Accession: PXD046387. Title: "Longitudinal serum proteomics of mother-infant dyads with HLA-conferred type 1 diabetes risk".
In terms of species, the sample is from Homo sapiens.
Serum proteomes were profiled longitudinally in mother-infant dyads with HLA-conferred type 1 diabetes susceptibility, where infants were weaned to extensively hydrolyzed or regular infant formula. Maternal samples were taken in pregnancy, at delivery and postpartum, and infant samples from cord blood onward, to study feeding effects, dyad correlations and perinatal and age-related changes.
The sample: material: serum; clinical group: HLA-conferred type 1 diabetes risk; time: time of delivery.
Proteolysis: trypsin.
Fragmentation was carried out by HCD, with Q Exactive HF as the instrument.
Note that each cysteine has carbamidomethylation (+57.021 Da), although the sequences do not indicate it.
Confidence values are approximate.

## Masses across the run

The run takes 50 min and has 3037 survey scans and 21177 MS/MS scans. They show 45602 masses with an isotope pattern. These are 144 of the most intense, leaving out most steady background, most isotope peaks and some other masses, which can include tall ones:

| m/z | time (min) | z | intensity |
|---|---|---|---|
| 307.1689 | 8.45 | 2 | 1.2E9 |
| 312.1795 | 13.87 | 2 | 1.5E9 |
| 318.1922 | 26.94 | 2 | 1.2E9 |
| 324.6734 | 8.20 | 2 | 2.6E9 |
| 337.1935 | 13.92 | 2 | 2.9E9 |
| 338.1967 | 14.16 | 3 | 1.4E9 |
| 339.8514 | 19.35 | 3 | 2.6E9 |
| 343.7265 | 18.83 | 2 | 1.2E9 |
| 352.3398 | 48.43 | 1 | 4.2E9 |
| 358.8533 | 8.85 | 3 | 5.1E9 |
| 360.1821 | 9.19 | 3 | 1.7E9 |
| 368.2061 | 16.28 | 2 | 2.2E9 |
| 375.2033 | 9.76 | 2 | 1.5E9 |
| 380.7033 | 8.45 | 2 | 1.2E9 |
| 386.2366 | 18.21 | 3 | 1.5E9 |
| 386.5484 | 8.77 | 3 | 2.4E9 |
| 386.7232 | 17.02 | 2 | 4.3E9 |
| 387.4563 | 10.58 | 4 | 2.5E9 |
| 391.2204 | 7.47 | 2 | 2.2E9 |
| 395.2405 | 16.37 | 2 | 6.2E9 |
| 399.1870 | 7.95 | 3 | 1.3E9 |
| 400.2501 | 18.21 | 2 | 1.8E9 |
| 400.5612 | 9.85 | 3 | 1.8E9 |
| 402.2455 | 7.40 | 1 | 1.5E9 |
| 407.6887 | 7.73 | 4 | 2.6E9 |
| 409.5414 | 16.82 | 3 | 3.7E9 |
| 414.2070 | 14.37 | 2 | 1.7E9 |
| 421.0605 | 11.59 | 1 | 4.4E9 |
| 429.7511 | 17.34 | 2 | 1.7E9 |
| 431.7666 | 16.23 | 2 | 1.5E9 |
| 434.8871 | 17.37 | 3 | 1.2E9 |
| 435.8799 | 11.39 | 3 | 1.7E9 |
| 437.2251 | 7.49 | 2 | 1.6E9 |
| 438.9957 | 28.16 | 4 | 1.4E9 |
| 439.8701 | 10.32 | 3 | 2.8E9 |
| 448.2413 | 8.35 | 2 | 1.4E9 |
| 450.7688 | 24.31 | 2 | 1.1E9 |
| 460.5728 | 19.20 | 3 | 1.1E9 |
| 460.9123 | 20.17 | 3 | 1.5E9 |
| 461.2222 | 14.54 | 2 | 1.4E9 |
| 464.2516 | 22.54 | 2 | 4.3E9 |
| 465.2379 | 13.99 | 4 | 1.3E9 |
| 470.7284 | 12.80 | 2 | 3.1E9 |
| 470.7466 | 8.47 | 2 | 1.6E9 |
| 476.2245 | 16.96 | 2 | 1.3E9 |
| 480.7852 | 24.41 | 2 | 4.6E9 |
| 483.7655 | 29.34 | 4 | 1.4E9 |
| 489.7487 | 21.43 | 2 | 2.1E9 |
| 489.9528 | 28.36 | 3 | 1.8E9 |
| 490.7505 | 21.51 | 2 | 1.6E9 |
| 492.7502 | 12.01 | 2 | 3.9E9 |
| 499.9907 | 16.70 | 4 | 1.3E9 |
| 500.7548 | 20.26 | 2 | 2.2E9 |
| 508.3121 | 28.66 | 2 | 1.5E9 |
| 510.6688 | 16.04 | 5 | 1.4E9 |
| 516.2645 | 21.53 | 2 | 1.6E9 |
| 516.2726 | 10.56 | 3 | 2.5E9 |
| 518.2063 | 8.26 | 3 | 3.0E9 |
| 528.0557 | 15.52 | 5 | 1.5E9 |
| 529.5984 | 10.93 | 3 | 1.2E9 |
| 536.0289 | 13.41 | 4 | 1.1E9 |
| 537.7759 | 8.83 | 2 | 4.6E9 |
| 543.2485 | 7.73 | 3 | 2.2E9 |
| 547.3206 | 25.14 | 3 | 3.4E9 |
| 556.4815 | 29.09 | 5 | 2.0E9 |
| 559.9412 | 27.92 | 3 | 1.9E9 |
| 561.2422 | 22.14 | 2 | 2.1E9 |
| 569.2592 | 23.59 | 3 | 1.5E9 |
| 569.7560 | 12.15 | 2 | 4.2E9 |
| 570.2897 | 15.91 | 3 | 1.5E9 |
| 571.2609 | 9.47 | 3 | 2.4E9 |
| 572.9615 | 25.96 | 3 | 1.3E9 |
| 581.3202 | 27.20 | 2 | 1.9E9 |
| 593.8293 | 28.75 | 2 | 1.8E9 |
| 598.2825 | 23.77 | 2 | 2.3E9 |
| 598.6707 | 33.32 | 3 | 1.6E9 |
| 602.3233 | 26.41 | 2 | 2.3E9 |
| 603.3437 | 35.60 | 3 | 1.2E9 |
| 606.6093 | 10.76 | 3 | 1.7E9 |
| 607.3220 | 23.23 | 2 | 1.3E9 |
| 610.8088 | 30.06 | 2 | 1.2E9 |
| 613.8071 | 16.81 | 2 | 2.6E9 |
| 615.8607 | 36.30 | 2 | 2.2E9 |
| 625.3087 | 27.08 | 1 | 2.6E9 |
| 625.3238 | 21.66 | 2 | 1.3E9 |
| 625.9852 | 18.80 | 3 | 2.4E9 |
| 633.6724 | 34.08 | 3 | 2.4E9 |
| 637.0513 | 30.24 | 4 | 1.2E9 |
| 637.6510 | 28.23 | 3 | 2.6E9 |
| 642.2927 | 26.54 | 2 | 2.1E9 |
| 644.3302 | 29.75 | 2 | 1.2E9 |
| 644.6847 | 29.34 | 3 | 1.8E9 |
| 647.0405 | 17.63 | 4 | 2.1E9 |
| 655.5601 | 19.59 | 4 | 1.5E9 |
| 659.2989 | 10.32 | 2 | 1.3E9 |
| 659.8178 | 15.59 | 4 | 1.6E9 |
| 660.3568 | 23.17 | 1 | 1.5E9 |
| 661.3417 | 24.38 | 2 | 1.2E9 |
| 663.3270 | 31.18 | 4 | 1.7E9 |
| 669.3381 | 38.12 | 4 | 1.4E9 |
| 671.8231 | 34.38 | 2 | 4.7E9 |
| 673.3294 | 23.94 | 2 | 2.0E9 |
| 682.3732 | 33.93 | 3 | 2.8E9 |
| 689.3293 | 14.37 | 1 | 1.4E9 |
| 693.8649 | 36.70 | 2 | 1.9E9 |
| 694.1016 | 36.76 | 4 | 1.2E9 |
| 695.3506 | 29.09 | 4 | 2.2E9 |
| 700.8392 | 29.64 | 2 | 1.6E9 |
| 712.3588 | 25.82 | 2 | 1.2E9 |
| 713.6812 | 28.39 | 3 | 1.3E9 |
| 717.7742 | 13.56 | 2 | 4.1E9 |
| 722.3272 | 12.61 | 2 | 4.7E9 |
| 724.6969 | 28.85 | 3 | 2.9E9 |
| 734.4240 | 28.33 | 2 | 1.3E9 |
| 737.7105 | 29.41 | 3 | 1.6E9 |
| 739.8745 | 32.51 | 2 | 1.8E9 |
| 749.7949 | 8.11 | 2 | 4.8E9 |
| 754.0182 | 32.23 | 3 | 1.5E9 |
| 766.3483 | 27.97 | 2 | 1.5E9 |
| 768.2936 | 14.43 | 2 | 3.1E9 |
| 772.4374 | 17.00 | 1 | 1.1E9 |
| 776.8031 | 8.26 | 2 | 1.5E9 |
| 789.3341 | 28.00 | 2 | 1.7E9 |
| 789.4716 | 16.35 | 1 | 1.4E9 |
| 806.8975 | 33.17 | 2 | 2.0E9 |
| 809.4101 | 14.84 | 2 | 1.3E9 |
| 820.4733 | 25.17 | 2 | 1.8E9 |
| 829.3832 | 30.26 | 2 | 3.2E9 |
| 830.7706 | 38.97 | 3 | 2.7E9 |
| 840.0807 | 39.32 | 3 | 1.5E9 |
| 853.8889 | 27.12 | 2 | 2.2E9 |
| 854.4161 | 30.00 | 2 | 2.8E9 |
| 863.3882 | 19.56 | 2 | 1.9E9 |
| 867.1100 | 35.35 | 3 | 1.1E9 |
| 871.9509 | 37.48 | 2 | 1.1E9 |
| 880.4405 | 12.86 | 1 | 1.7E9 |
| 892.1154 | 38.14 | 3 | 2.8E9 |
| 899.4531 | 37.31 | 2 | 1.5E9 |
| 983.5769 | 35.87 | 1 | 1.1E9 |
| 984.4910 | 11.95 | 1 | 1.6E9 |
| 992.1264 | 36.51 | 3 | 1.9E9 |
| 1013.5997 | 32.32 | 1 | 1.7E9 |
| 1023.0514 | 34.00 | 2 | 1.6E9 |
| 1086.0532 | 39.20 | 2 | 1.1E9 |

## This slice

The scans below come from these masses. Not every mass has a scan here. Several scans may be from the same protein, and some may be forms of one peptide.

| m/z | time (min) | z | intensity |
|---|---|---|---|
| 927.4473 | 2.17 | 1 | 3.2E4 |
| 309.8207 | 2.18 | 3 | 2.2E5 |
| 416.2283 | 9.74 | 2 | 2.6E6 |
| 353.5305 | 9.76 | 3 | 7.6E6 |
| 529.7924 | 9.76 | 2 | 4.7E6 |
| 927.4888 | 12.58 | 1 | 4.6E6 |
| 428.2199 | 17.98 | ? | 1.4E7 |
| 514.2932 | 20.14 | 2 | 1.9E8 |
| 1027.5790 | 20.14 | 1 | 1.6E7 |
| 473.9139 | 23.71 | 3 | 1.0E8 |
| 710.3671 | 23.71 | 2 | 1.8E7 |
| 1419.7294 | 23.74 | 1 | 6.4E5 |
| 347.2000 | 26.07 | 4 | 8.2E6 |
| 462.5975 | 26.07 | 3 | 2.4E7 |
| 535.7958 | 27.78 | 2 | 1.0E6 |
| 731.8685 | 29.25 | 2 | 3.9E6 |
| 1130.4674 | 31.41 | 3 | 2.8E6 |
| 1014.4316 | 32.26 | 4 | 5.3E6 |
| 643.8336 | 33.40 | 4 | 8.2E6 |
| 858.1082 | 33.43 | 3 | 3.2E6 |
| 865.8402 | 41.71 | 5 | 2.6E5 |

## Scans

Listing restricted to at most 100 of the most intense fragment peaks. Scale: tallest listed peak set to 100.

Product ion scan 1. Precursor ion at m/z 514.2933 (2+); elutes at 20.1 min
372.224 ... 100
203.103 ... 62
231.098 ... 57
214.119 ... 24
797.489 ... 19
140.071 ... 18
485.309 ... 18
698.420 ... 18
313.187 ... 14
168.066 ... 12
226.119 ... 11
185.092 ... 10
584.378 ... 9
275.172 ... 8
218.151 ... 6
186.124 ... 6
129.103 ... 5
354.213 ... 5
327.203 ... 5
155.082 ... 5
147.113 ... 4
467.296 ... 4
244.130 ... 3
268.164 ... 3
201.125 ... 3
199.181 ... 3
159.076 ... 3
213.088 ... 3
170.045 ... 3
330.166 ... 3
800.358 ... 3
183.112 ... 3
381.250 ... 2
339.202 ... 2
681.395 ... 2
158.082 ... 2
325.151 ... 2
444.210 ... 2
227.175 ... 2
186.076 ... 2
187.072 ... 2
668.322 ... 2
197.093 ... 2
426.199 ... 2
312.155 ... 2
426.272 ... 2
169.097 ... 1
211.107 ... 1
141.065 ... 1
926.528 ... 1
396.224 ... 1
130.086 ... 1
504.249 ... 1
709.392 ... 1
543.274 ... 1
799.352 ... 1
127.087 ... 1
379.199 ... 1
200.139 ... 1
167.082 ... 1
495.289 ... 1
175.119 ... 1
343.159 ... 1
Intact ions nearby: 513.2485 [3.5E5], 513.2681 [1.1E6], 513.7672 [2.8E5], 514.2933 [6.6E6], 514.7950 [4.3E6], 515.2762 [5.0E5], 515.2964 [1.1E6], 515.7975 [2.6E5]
Assigned peaks:
m/z 147.113: y1+
m/z 218.151: y2+
m/z 275.172: y3+
m/z 372.224: y4+
m/z 485.309: y5+
m/z 584.378: y6+
m/z 698.420: y7+
m/z 797.489: y8+
m/z 926.528: y9+
m/z 231.098: b2+
m/z 330.166: b3+
m/z 444.210: b4+
m/z 543.274: b5+
m/z 129.103: y1-H2O+
m/z 130.086: y1-NH3+
m/z 200.139: y2-H2O+
m/z 201.125: y2-NH3+
m/z 354.213: y4-H2O+
m/z 681.395: y7-NH3+
m/z 213.088: b2-H2O+
m/z 312.155: b3-H2O+
m/z 426.199: b4-H2O+
m/z 203.103: a2+
m/z 127.087: internal PG-CO
m/z 155.082: internal PG
m/z 186.124: internal VN-CO
m/z 214.119: internal VN
m/z 226.119: internal PGA
m/z 268.164: internal LPG
m/z 313.187: internal VNV
m/z 325.151: internal EVN-H2O
m/z 327.203: internal NVL
m/z 339.202: internal LPGA
m/z 343.159: internal EVN
m/z 426.272: internal VNVL
Proposed peptides: {"TEVNVLPGAK": 0.99}

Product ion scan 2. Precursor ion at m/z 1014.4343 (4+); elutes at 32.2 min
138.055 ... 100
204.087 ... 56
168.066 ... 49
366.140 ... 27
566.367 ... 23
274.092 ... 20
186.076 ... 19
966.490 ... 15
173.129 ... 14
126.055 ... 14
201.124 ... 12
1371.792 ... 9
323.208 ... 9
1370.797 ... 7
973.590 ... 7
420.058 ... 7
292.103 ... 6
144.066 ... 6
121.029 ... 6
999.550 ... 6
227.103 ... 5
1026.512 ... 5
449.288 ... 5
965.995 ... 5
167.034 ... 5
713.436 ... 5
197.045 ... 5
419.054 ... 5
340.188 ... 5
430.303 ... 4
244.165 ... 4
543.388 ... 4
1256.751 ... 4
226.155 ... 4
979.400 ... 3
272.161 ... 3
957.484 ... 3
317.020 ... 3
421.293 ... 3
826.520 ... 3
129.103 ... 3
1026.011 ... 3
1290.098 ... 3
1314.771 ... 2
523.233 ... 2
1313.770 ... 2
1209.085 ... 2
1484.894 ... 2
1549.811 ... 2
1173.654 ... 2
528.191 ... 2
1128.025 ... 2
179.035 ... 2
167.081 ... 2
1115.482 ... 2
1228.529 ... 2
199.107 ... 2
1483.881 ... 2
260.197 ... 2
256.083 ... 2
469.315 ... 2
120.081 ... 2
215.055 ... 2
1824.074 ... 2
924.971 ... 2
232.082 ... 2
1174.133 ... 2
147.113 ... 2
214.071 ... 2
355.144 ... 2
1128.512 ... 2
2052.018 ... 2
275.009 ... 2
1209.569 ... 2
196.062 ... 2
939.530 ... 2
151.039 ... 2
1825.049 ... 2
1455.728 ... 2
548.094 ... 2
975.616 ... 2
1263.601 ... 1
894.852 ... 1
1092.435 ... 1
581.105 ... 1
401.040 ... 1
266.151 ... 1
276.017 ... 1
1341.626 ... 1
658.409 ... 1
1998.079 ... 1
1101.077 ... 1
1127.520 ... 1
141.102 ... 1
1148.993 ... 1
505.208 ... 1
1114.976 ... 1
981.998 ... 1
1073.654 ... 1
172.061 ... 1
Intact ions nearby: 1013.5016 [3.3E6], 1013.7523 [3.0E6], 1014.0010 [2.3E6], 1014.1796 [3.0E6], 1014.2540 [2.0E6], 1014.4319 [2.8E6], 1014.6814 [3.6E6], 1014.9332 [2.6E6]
Assigned peaks: no assignments
Proposed peptides: no peptide assigned

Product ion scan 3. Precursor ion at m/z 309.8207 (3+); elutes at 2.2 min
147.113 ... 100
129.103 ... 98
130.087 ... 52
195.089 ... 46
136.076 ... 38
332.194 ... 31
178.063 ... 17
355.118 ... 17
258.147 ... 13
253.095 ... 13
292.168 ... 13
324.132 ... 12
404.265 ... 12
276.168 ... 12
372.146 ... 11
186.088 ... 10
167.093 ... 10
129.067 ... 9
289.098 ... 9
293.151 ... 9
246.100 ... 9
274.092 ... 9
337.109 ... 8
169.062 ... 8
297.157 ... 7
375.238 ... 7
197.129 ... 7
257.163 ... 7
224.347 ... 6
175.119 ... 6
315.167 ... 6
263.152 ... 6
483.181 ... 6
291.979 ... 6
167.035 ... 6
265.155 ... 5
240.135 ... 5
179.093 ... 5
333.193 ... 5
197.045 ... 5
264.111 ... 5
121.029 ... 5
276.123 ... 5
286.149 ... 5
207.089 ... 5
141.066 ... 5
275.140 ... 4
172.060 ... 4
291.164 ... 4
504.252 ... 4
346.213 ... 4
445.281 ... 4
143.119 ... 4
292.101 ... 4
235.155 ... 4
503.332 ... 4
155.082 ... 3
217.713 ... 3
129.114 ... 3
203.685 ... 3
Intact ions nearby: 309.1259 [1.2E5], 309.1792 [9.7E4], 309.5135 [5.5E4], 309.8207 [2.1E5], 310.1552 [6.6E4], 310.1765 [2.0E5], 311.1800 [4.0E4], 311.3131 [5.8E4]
Assigned peaks:
m/z 147.113: y1+
m/z 332.194: y3+
m/z 445.281: y4+
m/z 195.089: b2+
m/z 355.118: b3+
m/z 178.063: b3++
m/z 483.181: b4+
m/z 129.103: y1-H2O+
m/z 130.087: y1-NH3+
m/z 257.163: y2-H2O+
m/z 258.147: y2-NH3+
m/z 315.167: y3-NH3+
m/z 337.109: b3-H2O+
m/z 167.093: a2+
m/z 186.088: internal GQ
m/z 289.098: internal CQ
Proposed peptides: {"GHCQLGQK": 0.99}

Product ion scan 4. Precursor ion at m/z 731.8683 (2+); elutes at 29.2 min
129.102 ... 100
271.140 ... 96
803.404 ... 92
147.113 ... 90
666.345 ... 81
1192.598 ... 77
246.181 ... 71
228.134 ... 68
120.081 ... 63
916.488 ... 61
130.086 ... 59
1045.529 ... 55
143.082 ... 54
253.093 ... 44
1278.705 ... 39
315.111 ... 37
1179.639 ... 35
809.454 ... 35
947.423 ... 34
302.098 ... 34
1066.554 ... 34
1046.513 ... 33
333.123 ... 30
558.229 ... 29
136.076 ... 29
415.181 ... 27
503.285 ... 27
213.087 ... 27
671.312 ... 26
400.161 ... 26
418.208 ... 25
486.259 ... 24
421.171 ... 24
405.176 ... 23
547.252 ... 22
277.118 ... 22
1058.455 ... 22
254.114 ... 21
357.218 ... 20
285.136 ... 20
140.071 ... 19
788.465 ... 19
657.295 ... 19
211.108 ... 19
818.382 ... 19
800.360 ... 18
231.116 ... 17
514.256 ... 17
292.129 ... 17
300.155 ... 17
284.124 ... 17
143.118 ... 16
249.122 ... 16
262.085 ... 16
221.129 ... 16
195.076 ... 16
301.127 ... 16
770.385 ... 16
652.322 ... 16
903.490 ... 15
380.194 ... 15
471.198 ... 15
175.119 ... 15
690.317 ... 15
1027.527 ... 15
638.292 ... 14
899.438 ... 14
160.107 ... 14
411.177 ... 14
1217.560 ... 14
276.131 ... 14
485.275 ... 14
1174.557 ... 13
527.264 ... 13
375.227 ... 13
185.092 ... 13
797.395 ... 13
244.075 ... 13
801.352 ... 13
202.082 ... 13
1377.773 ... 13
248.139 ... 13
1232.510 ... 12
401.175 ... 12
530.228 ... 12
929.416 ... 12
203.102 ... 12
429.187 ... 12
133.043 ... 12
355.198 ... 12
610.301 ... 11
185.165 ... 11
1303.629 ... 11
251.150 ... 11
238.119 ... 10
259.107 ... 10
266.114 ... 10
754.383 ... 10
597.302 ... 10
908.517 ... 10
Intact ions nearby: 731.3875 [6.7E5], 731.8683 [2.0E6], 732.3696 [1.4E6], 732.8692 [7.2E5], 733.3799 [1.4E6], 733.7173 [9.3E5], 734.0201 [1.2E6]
Assigned peaks:
m/z 147.113: y1+
m/z 246.181: y2+
m/z 375.227: y3+
m/z 503.285: y4+
m/z 666.345: y5+
m/z 803.404: y6+
m/z 916.488: y7+
m/z 1045.529: y8+
m/z 1192.598: y9+
m/z 143.082: b1+
m/z 271.140: b2+
m/z 418.208: b3+
m/z 547.252: b4+
m/z 797.395: b6+
m/z 1217.560: b9+
m/z 129.102: y1-H2O+
m/z 130.086: y1-NH3+
m/z 485.275: y4-H2O+
m/z 486.259: y4-NH3+
m/z 1027.527: y8-H2O+
m/z 1303.629: y10-NH3+
m/z 652.322: y10-NH3++
m/z 254.114: b2-NH3+
m/z 530.228: b4-NH3+
m/z 249.122: internal FE-CO
m/z 251.150: internal LH
m/z 259.107: internal FE-H2O
m/z 277.118: internal FE
m/z 292.129: internal YQ
m/z 380.194: internal ELH
m/z 405.176: internal QFE
m/z 421.171: internal YQE
m/z 429.187: internal HYQ
m/z 527.264: internal FELH
m/z 558.229: internal HYQE
m/z 120.081: imm F
m/z 136.076: imm Y
Proposed peptides: {"[Carbamyl]-VQFELHYQEVK": 0.90}

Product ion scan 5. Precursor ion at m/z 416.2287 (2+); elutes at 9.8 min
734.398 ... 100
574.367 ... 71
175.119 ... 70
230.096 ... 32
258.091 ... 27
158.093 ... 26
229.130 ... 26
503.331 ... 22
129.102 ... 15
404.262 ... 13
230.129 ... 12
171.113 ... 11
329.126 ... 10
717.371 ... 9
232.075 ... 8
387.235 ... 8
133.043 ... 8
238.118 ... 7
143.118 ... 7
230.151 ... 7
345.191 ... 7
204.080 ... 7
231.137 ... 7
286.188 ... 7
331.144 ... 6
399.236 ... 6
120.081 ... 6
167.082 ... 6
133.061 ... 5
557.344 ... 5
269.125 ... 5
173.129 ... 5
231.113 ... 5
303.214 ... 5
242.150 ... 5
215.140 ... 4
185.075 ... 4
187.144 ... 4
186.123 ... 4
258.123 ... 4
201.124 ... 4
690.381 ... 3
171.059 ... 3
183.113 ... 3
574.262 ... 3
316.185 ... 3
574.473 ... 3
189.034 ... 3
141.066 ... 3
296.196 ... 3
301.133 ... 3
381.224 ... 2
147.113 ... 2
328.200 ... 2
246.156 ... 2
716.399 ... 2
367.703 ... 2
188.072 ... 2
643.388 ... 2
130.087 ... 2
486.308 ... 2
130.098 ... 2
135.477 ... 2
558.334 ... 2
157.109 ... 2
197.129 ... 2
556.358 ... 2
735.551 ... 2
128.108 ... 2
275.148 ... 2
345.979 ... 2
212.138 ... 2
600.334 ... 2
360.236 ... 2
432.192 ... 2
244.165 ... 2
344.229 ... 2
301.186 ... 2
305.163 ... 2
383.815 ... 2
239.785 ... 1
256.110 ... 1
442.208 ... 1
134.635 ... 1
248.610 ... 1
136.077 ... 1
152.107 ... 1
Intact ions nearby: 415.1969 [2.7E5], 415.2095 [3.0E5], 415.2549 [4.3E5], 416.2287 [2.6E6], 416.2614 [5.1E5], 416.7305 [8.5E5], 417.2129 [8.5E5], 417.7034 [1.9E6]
Assigned peaks:
m/z 175.119: y1+
m/z 303.214: y2+
m/z 404.262: y3+
m/z 503.331: y4+
m/z 574.367: y5+
m/z 734.398: y6+
m/z 367.703: y6++
m/z 258.091: b2+
m/z 329.126: b3+
m/z 157.109: y1-H2O+
m/z 158.093: y1-NH3+
m/z 286.188: y2-NH3+
m/z 387.235: y3-NH3+
m/z 486.308: y4-NH3+
m/z 556.358: y5-H2O+
m/z 557.344: y5-NH3+
m/z 717.371: y6-NH3+
m/z 230.096: a2+
m/z 301.133: a3+
m/z 143.118: internal AV-CO
m/z 171.113: internal AV
m/z 173.129: internal VT-CO
m/z 183.113: internal VT-H2O
m/z 201.124: internal VT
m/z 204.080: internal CA-CO
m/z 212.138: internal TK-H2O
m/z 230.151: internal TK
m/z 232.075: internal CA
m/z 331.144: internal CAV
m/z 432.192: internal CAVT
m/z 133.043: imm C(cam)
Proposed peptides: {"PCAVTKR": 0.99}

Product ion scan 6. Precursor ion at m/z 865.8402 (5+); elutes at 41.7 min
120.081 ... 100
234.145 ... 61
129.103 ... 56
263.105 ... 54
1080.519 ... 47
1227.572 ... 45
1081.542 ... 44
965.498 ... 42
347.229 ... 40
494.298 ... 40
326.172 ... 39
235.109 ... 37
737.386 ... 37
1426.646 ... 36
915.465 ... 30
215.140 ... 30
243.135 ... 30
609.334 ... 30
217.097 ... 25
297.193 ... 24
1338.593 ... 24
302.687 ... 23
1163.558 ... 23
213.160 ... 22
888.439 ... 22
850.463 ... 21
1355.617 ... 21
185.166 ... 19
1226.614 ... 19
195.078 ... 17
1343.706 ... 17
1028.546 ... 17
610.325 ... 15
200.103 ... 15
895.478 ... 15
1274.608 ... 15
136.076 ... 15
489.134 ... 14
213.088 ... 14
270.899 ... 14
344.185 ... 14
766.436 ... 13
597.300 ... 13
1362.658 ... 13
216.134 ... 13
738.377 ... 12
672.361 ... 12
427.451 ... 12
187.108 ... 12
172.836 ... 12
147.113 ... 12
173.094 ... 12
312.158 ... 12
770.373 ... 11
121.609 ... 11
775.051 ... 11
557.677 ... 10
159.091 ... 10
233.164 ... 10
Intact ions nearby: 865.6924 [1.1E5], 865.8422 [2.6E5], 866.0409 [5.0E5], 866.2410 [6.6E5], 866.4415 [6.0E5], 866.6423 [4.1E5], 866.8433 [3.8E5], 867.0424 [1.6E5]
Assigned peaks:
m/z 147.113: y1+
m/z 234.145: y2+
m/z 347.229: y3+
m/z 494.298: y4+
m/z 609.334: y5+
m/z 737.386: y6+
m/z 850.463: y7+
m/z 965.498: y8+
m/z 1080.519: y9+
m/z 1227.572: y10+
m/z 1355.617: y11+
m/z 1426.646: y12+
m/z 770.373: y13++
m/z 263.105: b2+
m/z 672.361: b6+
m/z 915.465: b8+
m/z 1028.546: b9+
m/z 1343.706: b12+
m/z 129.103: y1-H2O+
m/z 216.134: y2-H2O+
m/z 1163.558: y10-CH4SO+
m/z 1338.593: y11-NH3+
m/z 1362.658: y12-CH4SO+
m/z 738.377: y13-CH4SO++
m/z 1226.614: b11-H2O+
m/z 235.109: a2+
m/z 173.094: internal TA
m/z 185.166: internal VI-CO
m/z 187.108: internal SV
m/z 200.103: internal AQ
m/z 213.088: internal DP
m/z 213.160: internal VI
m/z 215.140: internal IT
m/z 243.135: internal IE
m/z 297.193: internal PAK
m/z 326.172: internal LET-H2O
m/z 344.185: internal LET
m/z 120.081: imm F
Proposed peptides: {"FDPAKLDQIESVITATSANTQLVLETLAQM[Oxidation]DDLQDFLSK": 0.90}

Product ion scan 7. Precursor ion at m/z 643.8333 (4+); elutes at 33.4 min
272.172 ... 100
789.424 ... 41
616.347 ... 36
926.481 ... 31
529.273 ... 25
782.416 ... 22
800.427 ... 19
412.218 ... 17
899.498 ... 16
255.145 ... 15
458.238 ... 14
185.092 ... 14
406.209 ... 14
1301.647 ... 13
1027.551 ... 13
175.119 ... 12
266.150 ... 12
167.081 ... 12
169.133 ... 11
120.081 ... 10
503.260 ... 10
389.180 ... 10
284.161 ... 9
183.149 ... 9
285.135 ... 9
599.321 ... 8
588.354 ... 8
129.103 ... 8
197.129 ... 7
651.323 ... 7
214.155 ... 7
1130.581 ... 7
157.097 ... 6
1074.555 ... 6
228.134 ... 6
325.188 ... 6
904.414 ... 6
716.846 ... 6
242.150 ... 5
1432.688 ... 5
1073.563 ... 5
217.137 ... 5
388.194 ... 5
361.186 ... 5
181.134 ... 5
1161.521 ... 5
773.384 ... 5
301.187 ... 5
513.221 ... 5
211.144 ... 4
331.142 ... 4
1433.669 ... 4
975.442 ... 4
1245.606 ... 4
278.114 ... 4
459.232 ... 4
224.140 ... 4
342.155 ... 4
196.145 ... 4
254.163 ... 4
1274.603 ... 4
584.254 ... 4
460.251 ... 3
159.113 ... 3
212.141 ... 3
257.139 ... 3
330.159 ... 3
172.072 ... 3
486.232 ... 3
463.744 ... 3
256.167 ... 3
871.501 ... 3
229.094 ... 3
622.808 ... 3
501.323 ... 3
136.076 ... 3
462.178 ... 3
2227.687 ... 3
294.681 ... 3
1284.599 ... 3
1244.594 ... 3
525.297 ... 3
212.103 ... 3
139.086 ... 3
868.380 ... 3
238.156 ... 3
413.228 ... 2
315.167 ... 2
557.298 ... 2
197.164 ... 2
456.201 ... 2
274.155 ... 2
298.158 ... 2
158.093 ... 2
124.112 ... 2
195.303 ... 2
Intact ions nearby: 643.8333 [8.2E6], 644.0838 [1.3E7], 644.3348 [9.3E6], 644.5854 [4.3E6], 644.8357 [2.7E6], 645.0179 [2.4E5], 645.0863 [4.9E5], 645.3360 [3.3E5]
Assigned peaks:
m/z 175.119: y1+
m/z 272.172: y2+
m/z 458.238: y4+
m/z 529.273: y5+
m/z 789.424: y7+
m/z 926.481: y8+
m/z 463.744: y8++
m/z 1073.563: y9+
m/z 1130.581: y10+
m/z 1244.594: y11+
m/z 622.808: y11++
m/z 1301.647: y12+
m/z 651.323: y12++
m/z 1432.688: y13+
m/z 716.846: y13++
m/z 773.384: y14++
m/z 406.209: b3+
m/z 503.260: b4+
m/z 616.347: b5+
m/z 800.427: b7+
m/z 899.498: b8+
m/z 1027.551: b9+
m/z 158.093: y1-NH3+
m/z 254.163: y2-H2O+
m/z 255.145: y2-NH3+
m/z 1284.599: y12-NH3+
m/z 274.155: b2-H2O+
m/z 388.194: b3-H2O+
m/z 389.180: b3-NH3+
m/z 486.232: b4-NH3+
m/z 599.321: b5-NH3+
m/z 782.416: b7-H2O+
m/z 588.354: a5+
m/z 871.501: a8+
m/z 157.097: internal PS-CO
m/z 167.081: internal PS-H2O
m/z 172.072: internal GN
m/z 183.149: internal PI-CO
m/z 185.092: internal PS
m/z 211.144: internal PI
m/z 212.103: internal NP
m/z 214.155: internal QL-CO
m/z 228.134: internal VQ
m/z 229.094: internal GNG
m/z 242.150: internal QL
m/z 257.139: internal FH-CO
m/z 266.150: internal PSV-H2O
m/z 278.114: internal YN
m/z 284.161: internal PSV
m/z 285.135: internal FH
m/z 315.167: internal SVQ
m/z 325.188: internal NPI
m/z 342.155: internal GFH
m/z 412.218: internal PSVQ
m/z 456.201: internal NGFH
m/z 120.081: imm F
m/z 136.076: imm Y
m/z 1245.606: y11+ isotope
Proposed peptides: {"KYNPIPSVQLMGNGFHFLAGEPR": 0.99}

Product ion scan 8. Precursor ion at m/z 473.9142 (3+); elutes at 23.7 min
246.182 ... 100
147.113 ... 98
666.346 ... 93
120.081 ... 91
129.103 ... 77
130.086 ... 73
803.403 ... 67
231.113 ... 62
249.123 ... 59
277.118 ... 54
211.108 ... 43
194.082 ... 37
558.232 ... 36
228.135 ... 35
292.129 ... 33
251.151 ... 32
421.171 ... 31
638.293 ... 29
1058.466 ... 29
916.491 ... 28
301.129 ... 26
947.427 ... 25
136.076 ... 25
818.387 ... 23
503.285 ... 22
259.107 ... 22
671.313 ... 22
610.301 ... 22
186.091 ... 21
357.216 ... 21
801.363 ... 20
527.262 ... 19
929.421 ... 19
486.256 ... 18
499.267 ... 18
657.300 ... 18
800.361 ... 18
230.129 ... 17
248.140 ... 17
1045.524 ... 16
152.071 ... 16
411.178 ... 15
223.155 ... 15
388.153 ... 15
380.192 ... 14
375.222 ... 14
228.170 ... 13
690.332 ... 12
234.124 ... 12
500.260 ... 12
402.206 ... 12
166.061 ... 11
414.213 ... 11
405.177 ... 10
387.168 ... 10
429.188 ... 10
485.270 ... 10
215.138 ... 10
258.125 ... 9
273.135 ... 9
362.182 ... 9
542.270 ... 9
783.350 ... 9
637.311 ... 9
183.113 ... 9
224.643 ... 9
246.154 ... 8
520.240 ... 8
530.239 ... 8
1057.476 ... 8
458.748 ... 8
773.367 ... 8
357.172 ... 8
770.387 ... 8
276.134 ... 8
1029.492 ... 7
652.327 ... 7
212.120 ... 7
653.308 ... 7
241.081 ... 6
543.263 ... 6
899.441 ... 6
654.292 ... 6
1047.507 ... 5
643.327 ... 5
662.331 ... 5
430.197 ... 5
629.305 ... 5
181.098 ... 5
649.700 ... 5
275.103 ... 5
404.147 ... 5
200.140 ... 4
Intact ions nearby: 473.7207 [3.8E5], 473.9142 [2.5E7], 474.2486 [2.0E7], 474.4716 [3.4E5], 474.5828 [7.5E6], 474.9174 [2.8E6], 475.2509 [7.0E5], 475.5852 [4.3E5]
Relative to scan 4, this peptide measures about 43.00 Da lighter. The peaks in common include scan 4's y1+, y2+, y3+, y4+, y5+, y6+ and y7+. Shifted by that mass: scan 4's b2+ to 228.135.
Assigned peaks:
m/z 147.113: y1+
m/z 246.182: y2+
m/z 375.222: y3+
m/z 503.285: y4+
m/z 666.346: y5+
m/z 803.403: y6+
m/z 402.206: y6++
m/z 916.491: y7+
m/z 458.748: y7++
m/z 228.135: b2+
m/z 1045.524: b8+
m/z 637.311: b10++
m/z 129.103: y1-H2O+
m/z 130.086: y1-NH3+
m/z 228.170: y2-H2O+
m/z 357.216: y3-H2O+
m/z 485.270: y4-H2O+
m/z 486.256: y4-NH3+
m/z 652.327: y10-NH3++
m/z 211.108: b2-NH3+
m/z 899.441: b7-H2O+
m/z 200.140: a2+
m/z 223.155: internal LH-CO
m/z 248.140: internal QF-CO
m/z 249.123: internal FE-CO
m/z 251.151: internal LH
m/z 259.107: internal FE-H2O
m/z 273.135: internal HY-CO
m/z 276.134: internal QF
m/z 277.118: internal FE
m/z 292.129: internal YQ
m/z 301.129: internal HY
m/z 362.182: internal ELH-H2O
m/z 380.192: internal ELH
m/z 387.168: internal QFE-H2O
m/z 405.177: internal QFE
m/z 414.213: internal LHY
m/z 421.171: internal YQE
m/z 429.188: internal HYQ
m/z 520.240: internal YQEV
m/z 527.262: internal FELH
m/z 542.270: internal LHYQ
m/z 558.232: internal HYQE
m/z 120.081: imm F
m/z 136.076: imm Y
Proposed peptides: {"VQFELHYQEVK": 0.99}

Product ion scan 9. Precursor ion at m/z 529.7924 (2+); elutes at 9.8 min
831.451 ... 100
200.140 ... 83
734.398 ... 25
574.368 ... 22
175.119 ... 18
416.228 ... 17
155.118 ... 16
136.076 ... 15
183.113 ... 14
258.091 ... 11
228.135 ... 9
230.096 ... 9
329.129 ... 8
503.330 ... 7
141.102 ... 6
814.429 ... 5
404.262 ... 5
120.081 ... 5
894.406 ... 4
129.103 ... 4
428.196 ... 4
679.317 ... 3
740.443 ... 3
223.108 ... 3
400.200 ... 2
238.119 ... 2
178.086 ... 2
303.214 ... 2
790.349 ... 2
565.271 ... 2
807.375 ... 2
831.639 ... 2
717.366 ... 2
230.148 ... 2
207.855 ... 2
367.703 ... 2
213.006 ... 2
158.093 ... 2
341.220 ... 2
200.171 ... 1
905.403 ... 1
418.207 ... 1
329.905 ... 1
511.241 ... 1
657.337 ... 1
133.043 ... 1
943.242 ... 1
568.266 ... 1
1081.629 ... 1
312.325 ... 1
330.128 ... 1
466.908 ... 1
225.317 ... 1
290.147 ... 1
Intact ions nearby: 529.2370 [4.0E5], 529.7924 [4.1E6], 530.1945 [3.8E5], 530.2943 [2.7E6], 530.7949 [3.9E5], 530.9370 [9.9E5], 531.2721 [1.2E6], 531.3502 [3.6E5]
Relative to scan 5, the neutral mass is about 227.13 Da heavier. The two peak together, so the shorter may have broken off the longer in the ion source. Recurring here: that scan's y1+, y2+, y3+, y4+, y5+, y6+ and y6++.
Assigned peaks:
m/z 175.119: y1+
m/z 303.214: y2+
m/z 404.262: y3+
m/z 503.330: y4+
m/z 574.368: y5+
m/z 734.398: y6+
m/z 367.703: y6++
m/z 831.451: y7+
m/z 416.228: y7++
m/z 228.135: b2+
m/z 158.093: y1-NH3+
m/z 717.366: y6-NH3+
m/z 814.429: y7-NH3+
m/z 200.140: a2+
m/z 230.096: internal PC-CO
m/z 230.148: internal TK
m/z 258.091: internal PC
m/z 329.129: internal PCA
m/z 428.196: internal PCAV
m/z 657.337: internal PCAVTK
m/z 133.043: imm C(cam)
Proposed peptides: {"NIPCAVTKR": 0.99}

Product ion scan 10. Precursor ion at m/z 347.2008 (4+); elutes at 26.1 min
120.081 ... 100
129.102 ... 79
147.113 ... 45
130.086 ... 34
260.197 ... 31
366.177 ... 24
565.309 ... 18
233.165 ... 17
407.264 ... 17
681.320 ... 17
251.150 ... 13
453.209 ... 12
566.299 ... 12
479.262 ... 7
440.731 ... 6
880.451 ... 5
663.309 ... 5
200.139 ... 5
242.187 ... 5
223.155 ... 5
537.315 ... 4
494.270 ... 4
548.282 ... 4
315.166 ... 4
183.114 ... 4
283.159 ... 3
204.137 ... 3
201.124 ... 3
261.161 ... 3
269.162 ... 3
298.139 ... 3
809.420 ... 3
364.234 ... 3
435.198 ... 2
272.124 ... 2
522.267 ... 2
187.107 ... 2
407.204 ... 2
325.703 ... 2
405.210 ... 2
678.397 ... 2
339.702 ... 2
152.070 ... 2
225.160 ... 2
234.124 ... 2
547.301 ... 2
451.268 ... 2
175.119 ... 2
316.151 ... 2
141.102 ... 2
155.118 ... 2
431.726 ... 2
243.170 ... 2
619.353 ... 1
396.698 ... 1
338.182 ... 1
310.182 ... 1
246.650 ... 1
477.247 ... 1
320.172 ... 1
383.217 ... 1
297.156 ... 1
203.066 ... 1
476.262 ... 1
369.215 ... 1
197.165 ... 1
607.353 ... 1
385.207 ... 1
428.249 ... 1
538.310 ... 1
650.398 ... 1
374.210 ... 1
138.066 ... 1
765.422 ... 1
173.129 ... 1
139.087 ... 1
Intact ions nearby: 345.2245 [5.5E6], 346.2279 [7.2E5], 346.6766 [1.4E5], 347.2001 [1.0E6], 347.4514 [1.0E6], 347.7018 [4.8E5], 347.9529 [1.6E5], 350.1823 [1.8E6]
Assigned peaks:
m/z 147.113: y1+
m/z 260.197: y2+
m/z 407.264: y3+
m/z 204.137: y3++
m/z 200.139: b2+
m/z 315.166: b3+
m/z 428.249: b4+
m/z 565.309: b5+
m/z 283.159: b5++
m/z 678.397: b6+
m/z 339.702: b6++
m/z 765.422: b7+
m/z 383.217: b7++
m/z 880.451: b8+
m/z 440.731: b8++
m/z 129.102: y1-H2O+
m/z 130.086: y1-NH3+
m/z 242.187: y2-H2O+
m/z 243.170: y2-NH3+
m/z 183.114: b2-NH3+
m/z 297.156: b3-H2O+
m/z 298.139: b3-NH3+
m/z 547.301: b5-H2O+
m/z 548.282: b5-NH3+
m/z 374.210: b7-H2O++
m/z 431.726: b8-H2O++
m/z 537.315: a5+
m/z 650.398: a6+
m/z 173.129: internal LS-CO
m/z 201.124: internal LS
m/z 203.066: internal SD
m/z 223.155: internal LH-CO
m/z 233.165: internal FL-CO
m/z 251.150: internal LH
m/z 261.161: internal FL
m/z 316.151: internal LSD
m/z 320.172: internal HLS-H2O
m/z 338.182: internal HLS
m/z 364.234: internal LHL
m/z 366.177: internal DLH
m/z 451.268: internal LHLS
m/z 453.209: internal HLSD
m/z 479.262: internal DLHL
m/z 494.270: internal KDLH
m/z 120.081: imm F
Proposed peptides: {"AKDLHLSDVFLK": 0.99}

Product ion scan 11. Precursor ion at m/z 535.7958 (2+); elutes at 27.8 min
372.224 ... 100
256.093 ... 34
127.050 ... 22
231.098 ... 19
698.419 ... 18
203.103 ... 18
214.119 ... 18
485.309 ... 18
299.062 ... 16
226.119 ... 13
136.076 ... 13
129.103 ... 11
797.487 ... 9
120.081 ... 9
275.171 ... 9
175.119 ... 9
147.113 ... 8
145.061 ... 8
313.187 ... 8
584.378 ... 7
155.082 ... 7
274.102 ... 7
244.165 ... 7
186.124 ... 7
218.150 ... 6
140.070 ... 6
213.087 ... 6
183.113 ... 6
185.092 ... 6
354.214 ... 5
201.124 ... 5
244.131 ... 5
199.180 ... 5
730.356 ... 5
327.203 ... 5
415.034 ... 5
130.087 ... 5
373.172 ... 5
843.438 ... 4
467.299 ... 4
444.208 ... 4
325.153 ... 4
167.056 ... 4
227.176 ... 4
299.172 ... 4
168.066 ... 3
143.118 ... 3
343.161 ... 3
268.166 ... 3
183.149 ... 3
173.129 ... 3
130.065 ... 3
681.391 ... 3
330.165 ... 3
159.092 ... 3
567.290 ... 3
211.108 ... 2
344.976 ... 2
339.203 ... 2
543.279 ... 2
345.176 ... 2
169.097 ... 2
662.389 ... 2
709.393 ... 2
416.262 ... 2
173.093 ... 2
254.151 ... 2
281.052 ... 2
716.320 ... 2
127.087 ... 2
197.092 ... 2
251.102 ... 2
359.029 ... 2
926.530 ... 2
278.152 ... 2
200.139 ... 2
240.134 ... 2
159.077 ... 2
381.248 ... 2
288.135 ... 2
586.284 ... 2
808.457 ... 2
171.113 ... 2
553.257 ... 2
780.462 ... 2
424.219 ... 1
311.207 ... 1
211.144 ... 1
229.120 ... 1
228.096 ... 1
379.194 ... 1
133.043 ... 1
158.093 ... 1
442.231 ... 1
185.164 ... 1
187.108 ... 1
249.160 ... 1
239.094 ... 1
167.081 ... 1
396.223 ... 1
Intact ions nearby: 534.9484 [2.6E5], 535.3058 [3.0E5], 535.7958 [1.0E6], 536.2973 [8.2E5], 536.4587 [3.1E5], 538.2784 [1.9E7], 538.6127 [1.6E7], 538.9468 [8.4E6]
Against scan 1, this peptide measures about 43.00 Da heavier. The peaks in common include scan 1's y2+, y3+, y4+, y5+, y6+, y7+, y8+ and y9+. Moved by the same mass: scan 1's b2+ to 274.102, b3+ to 373.172, b5+ to 586.284.
Assigned peaks:
m/z 147.113: y1+
m/z 218.150: y2+
m/z 275.171: y3+
m/z 372.224: y4+
m/z 485.309: y5+
m/z 584.378: y6+
m/z 698.419: y7+
m/z 797.487: y8+
m/z 926.530: y9+
m/z 145.061: b1+
m/z 274.102: b2+
m/z 373.172: b3+
m/z 586.284: b5+
m/z 129.103: y1-H2O+
m/z 130.087: y1-NH3+
m/z 200.139: y2-H2O+
m/z 201.124: y2-NH3+
m/z 354.214: y4-H2O+
m/z 681.391: y7-NH3+
m/z 780.462: y8-NH3+
m/z 256.093: b2-H2O+
m/z 345.176: a3+
m/z 127.087: internal PG-CO
m/z 155.082: internal PG
m/z 183.149: internal LP-CO
m/z 186.124: internal VN-CO
m/z 211.108: internal EV-H2O
m/z 211.144: internal LP
m/z 214.119: internal VN
m/z 226.119: internal PGA
m/z 229.120: internal EV
m/z 268.166: internal LPG
m/z 313.187: internal VNV
m/z 325.153: internal EVN-H2O
m/z 327.203: internal NVL
m/z 339.203: internal LPGA
m/z 343.161: internal EVN
m/z 442.231: internal EVNV
Proposed peptides: {"[Carbamyl]-TEVNVLPGAK": 0.90}

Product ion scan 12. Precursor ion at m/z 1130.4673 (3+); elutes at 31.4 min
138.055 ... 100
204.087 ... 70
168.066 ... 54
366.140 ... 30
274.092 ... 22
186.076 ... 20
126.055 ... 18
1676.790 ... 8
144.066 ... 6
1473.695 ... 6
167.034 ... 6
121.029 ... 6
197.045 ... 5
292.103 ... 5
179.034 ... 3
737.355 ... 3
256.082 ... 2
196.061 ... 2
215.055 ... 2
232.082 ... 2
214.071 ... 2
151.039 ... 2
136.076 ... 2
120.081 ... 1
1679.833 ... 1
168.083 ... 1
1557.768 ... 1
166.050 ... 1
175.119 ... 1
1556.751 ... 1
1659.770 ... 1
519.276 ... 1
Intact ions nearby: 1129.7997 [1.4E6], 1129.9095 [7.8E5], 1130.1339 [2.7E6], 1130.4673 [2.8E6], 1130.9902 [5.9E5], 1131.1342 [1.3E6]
Assigned peaks: no assignments
Proposed peptides: unknown

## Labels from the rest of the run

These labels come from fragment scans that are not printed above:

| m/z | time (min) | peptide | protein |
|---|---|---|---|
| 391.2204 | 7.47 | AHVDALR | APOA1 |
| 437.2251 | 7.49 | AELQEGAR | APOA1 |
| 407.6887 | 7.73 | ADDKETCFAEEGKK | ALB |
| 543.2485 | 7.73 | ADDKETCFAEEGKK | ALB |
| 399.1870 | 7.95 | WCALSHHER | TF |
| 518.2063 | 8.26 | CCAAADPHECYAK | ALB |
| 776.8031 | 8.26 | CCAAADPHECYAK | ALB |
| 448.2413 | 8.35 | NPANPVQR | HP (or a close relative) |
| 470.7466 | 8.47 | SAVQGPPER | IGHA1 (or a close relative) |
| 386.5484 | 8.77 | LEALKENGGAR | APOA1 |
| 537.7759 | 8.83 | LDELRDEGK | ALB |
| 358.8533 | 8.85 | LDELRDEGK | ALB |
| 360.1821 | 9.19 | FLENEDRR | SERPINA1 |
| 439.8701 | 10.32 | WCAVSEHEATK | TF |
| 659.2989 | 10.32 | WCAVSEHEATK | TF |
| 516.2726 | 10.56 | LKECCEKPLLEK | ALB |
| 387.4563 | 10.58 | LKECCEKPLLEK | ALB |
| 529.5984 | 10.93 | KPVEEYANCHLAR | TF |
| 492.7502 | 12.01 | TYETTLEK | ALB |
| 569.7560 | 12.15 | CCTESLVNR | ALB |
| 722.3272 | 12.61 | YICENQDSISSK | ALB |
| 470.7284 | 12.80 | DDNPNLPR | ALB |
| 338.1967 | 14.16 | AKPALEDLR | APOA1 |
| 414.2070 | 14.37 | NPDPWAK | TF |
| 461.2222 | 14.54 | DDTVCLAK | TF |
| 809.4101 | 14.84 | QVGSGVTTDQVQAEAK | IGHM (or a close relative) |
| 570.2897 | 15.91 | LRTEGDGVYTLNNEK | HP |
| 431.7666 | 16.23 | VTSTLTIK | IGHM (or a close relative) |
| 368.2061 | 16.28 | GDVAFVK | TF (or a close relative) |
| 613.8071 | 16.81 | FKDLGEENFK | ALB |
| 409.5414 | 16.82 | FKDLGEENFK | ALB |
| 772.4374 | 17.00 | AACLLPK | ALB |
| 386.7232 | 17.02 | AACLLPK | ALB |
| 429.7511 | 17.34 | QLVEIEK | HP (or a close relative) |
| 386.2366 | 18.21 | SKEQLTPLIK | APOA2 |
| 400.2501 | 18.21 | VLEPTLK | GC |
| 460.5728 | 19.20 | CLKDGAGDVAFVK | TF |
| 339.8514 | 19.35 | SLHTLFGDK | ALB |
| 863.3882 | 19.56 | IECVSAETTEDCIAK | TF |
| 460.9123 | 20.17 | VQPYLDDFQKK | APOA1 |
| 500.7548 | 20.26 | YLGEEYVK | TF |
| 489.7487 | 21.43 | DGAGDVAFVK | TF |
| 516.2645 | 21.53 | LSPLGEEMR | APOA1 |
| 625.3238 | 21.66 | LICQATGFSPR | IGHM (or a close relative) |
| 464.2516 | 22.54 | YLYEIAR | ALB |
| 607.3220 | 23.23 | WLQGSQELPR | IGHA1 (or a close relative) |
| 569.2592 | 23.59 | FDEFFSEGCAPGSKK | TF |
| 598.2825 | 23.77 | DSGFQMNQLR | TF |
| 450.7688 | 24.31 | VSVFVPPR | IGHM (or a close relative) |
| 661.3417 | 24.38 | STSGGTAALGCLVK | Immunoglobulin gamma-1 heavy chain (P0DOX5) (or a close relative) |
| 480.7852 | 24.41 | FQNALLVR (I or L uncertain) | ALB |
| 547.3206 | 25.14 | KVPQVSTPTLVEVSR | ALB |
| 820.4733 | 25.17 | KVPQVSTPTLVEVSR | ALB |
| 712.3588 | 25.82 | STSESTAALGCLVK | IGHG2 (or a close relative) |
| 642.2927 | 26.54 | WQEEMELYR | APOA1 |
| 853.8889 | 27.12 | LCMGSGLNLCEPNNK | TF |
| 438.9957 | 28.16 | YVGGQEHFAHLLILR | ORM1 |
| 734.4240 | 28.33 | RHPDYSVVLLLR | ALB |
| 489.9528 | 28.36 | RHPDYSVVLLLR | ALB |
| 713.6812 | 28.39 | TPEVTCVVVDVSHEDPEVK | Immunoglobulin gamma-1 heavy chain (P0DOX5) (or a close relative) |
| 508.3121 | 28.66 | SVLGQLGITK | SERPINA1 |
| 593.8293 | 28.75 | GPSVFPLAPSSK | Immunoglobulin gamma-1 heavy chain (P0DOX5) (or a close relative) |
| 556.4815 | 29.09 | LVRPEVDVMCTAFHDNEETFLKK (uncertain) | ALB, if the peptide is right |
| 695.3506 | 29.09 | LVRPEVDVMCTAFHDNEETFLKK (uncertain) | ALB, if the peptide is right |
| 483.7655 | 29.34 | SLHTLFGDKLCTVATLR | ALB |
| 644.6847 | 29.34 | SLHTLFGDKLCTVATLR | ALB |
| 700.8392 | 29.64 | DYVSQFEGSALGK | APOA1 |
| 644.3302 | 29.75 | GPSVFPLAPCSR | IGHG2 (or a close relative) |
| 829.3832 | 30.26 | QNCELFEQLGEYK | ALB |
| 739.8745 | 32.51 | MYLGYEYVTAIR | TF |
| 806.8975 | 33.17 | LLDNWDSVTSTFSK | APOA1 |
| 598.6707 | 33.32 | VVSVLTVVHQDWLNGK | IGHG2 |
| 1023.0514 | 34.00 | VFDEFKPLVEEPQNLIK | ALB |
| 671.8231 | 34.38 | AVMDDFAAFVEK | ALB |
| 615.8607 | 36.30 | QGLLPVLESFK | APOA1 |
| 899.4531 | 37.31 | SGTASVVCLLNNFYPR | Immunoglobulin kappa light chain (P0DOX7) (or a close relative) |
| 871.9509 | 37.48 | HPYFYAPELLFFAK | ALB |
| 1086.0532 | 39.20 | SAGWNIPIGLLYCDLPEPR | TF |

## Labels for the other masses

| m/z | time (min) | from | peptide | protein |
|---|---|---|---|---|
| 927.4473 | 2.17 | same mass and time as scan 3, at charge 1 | GHCQLGQK | C6 |
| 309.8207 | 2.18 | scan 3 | GHCQLGQK | C6 |
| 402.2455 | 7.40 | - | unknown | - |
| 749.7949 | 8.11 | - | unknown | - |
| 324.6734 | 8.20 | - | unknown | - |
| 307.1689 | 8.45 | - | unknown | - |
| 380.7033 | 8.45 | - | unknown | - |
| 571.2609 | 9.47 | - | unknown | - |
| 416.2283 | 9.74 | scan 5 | PCAVTKR | C6 |
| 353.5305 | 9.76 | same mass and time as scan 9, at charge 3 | NIPCAVTKR | C6 |
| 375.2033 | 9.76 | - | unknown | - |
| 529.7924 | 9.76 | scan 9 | NIPCAVTKR | C6 |
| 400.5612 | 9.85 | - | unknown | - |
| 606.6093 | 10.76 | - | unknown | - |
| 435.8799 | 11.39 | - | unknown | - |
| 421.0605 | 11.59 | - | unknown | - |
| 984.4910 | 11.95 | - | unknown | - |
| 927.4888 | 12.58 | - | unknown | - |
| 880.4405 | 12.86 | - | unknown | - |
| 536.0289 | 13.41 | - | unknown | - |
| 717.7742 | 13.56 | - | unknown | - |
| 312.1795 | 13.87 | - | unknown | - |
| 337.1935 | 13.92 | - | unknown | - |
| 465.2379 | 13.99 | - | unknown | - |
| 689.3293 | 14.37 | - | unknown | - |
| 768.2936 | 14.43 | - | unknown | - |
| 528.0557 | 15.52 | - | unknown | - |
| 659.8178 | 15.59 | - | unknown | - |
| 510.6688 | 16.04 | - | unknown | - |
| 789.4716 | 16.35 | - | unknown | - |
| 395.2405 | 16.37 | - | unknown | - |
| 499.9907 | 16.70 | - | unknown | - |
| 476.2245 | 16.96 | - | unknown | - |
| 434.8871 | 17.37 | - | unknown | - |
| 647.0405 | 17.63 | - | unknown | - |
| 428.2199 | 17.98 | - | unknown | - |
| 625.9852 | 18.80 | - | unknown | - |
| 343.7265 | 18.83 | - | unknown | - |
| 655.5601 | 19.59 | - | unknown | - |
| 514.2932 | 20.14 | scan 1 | TEVNVLPGAK | ITIH2 |
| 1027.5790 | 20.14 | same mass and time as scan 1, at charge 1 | TEVNVLPGAK | ITIH2 |
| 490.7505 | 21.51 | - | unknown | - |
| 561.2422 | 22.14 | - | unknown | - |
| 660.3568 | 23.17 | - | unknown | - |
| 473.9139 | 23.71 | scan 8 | VQFELHYQEVK | ITIH2 |
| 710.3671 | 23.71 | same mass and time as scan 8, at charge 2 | VQFELHYQEVK | ITIH2 |
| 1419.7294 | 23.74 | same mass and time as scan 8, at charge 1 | VQFELHYQEVK | ITIH2 |
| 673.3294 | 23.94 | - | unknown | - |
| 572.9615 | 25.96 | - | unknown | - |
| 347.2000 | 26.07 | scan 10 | AKDLHLSDVFLK | C6 |
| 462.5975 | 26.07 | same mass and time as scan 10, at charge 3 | AKDLHLSDVFLK | C6 |
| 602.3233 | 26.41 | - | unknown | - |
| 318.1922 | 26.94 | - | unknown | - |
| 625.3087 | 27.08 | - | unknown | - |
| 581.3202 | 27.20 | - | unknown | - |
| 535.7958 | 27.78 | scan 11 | [Carbamyl]-TEVNVLPGAK | ITIH2 |
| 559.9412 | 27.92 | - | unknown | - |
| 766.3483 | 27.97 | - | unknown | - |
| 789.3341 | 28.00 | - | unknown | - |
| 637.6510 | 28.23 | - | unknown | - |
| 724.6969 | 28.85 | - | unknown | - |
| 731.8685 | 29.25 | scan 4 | [Carbamyl]-VQFELHYQEVK | ITIH2 |
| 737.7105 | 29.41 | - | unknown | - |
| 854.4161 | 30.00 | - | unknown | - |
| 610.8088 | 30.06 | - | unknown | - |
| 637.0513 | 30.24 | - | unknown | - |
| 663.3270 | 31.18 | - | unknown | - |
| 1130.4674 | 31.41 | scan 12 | unknown | - |
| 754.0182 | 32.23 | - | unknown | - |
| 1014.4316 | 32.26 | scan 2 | unknown | - |
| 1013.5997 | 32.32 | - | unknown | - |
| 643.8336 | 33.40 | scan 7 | KYNPIPSVQLMGNGFHFLAGEPR | C6 |
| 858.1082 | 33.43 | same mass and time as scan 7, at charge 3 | KYNPIPSVQLMGNGFHFLAGEPR | C6 |
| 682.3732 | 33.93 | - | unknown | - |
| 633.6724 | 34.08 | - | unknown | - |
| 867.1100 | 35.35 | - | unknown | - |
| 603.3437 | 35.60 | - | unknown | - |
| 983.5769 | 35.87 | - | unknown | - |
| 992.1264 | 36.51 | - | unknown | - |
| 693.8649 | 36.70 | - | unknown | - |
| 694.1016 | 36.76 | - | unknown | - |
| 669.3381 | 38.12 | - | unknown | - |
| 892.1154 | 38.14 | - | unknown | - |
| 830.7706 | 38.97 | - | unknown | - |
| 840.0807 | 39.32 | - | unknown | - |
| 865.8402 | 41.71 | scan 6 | FDPAKLDQIESVITATSANTQLVLETLAQM[Oxidation]DDLQDFLSK | ITIH2 |
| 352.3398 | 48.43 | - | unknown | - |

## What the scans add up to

- Scans 1, 4, 6, 8 and 11: 3 peptides of Inter-alpha-trypsin inhibitor heavy chain H2 (ITIH2, P19823). These scans cover residues 167-187 and 533-571 of its 946 residues.
- Scans 3, 5, 7, 9 and 10: 5 peptides of Complement component C6 (C6, P13671). These scans cover residues 183-205, 329-340, 496-504 and 771-778 of its 934 residues.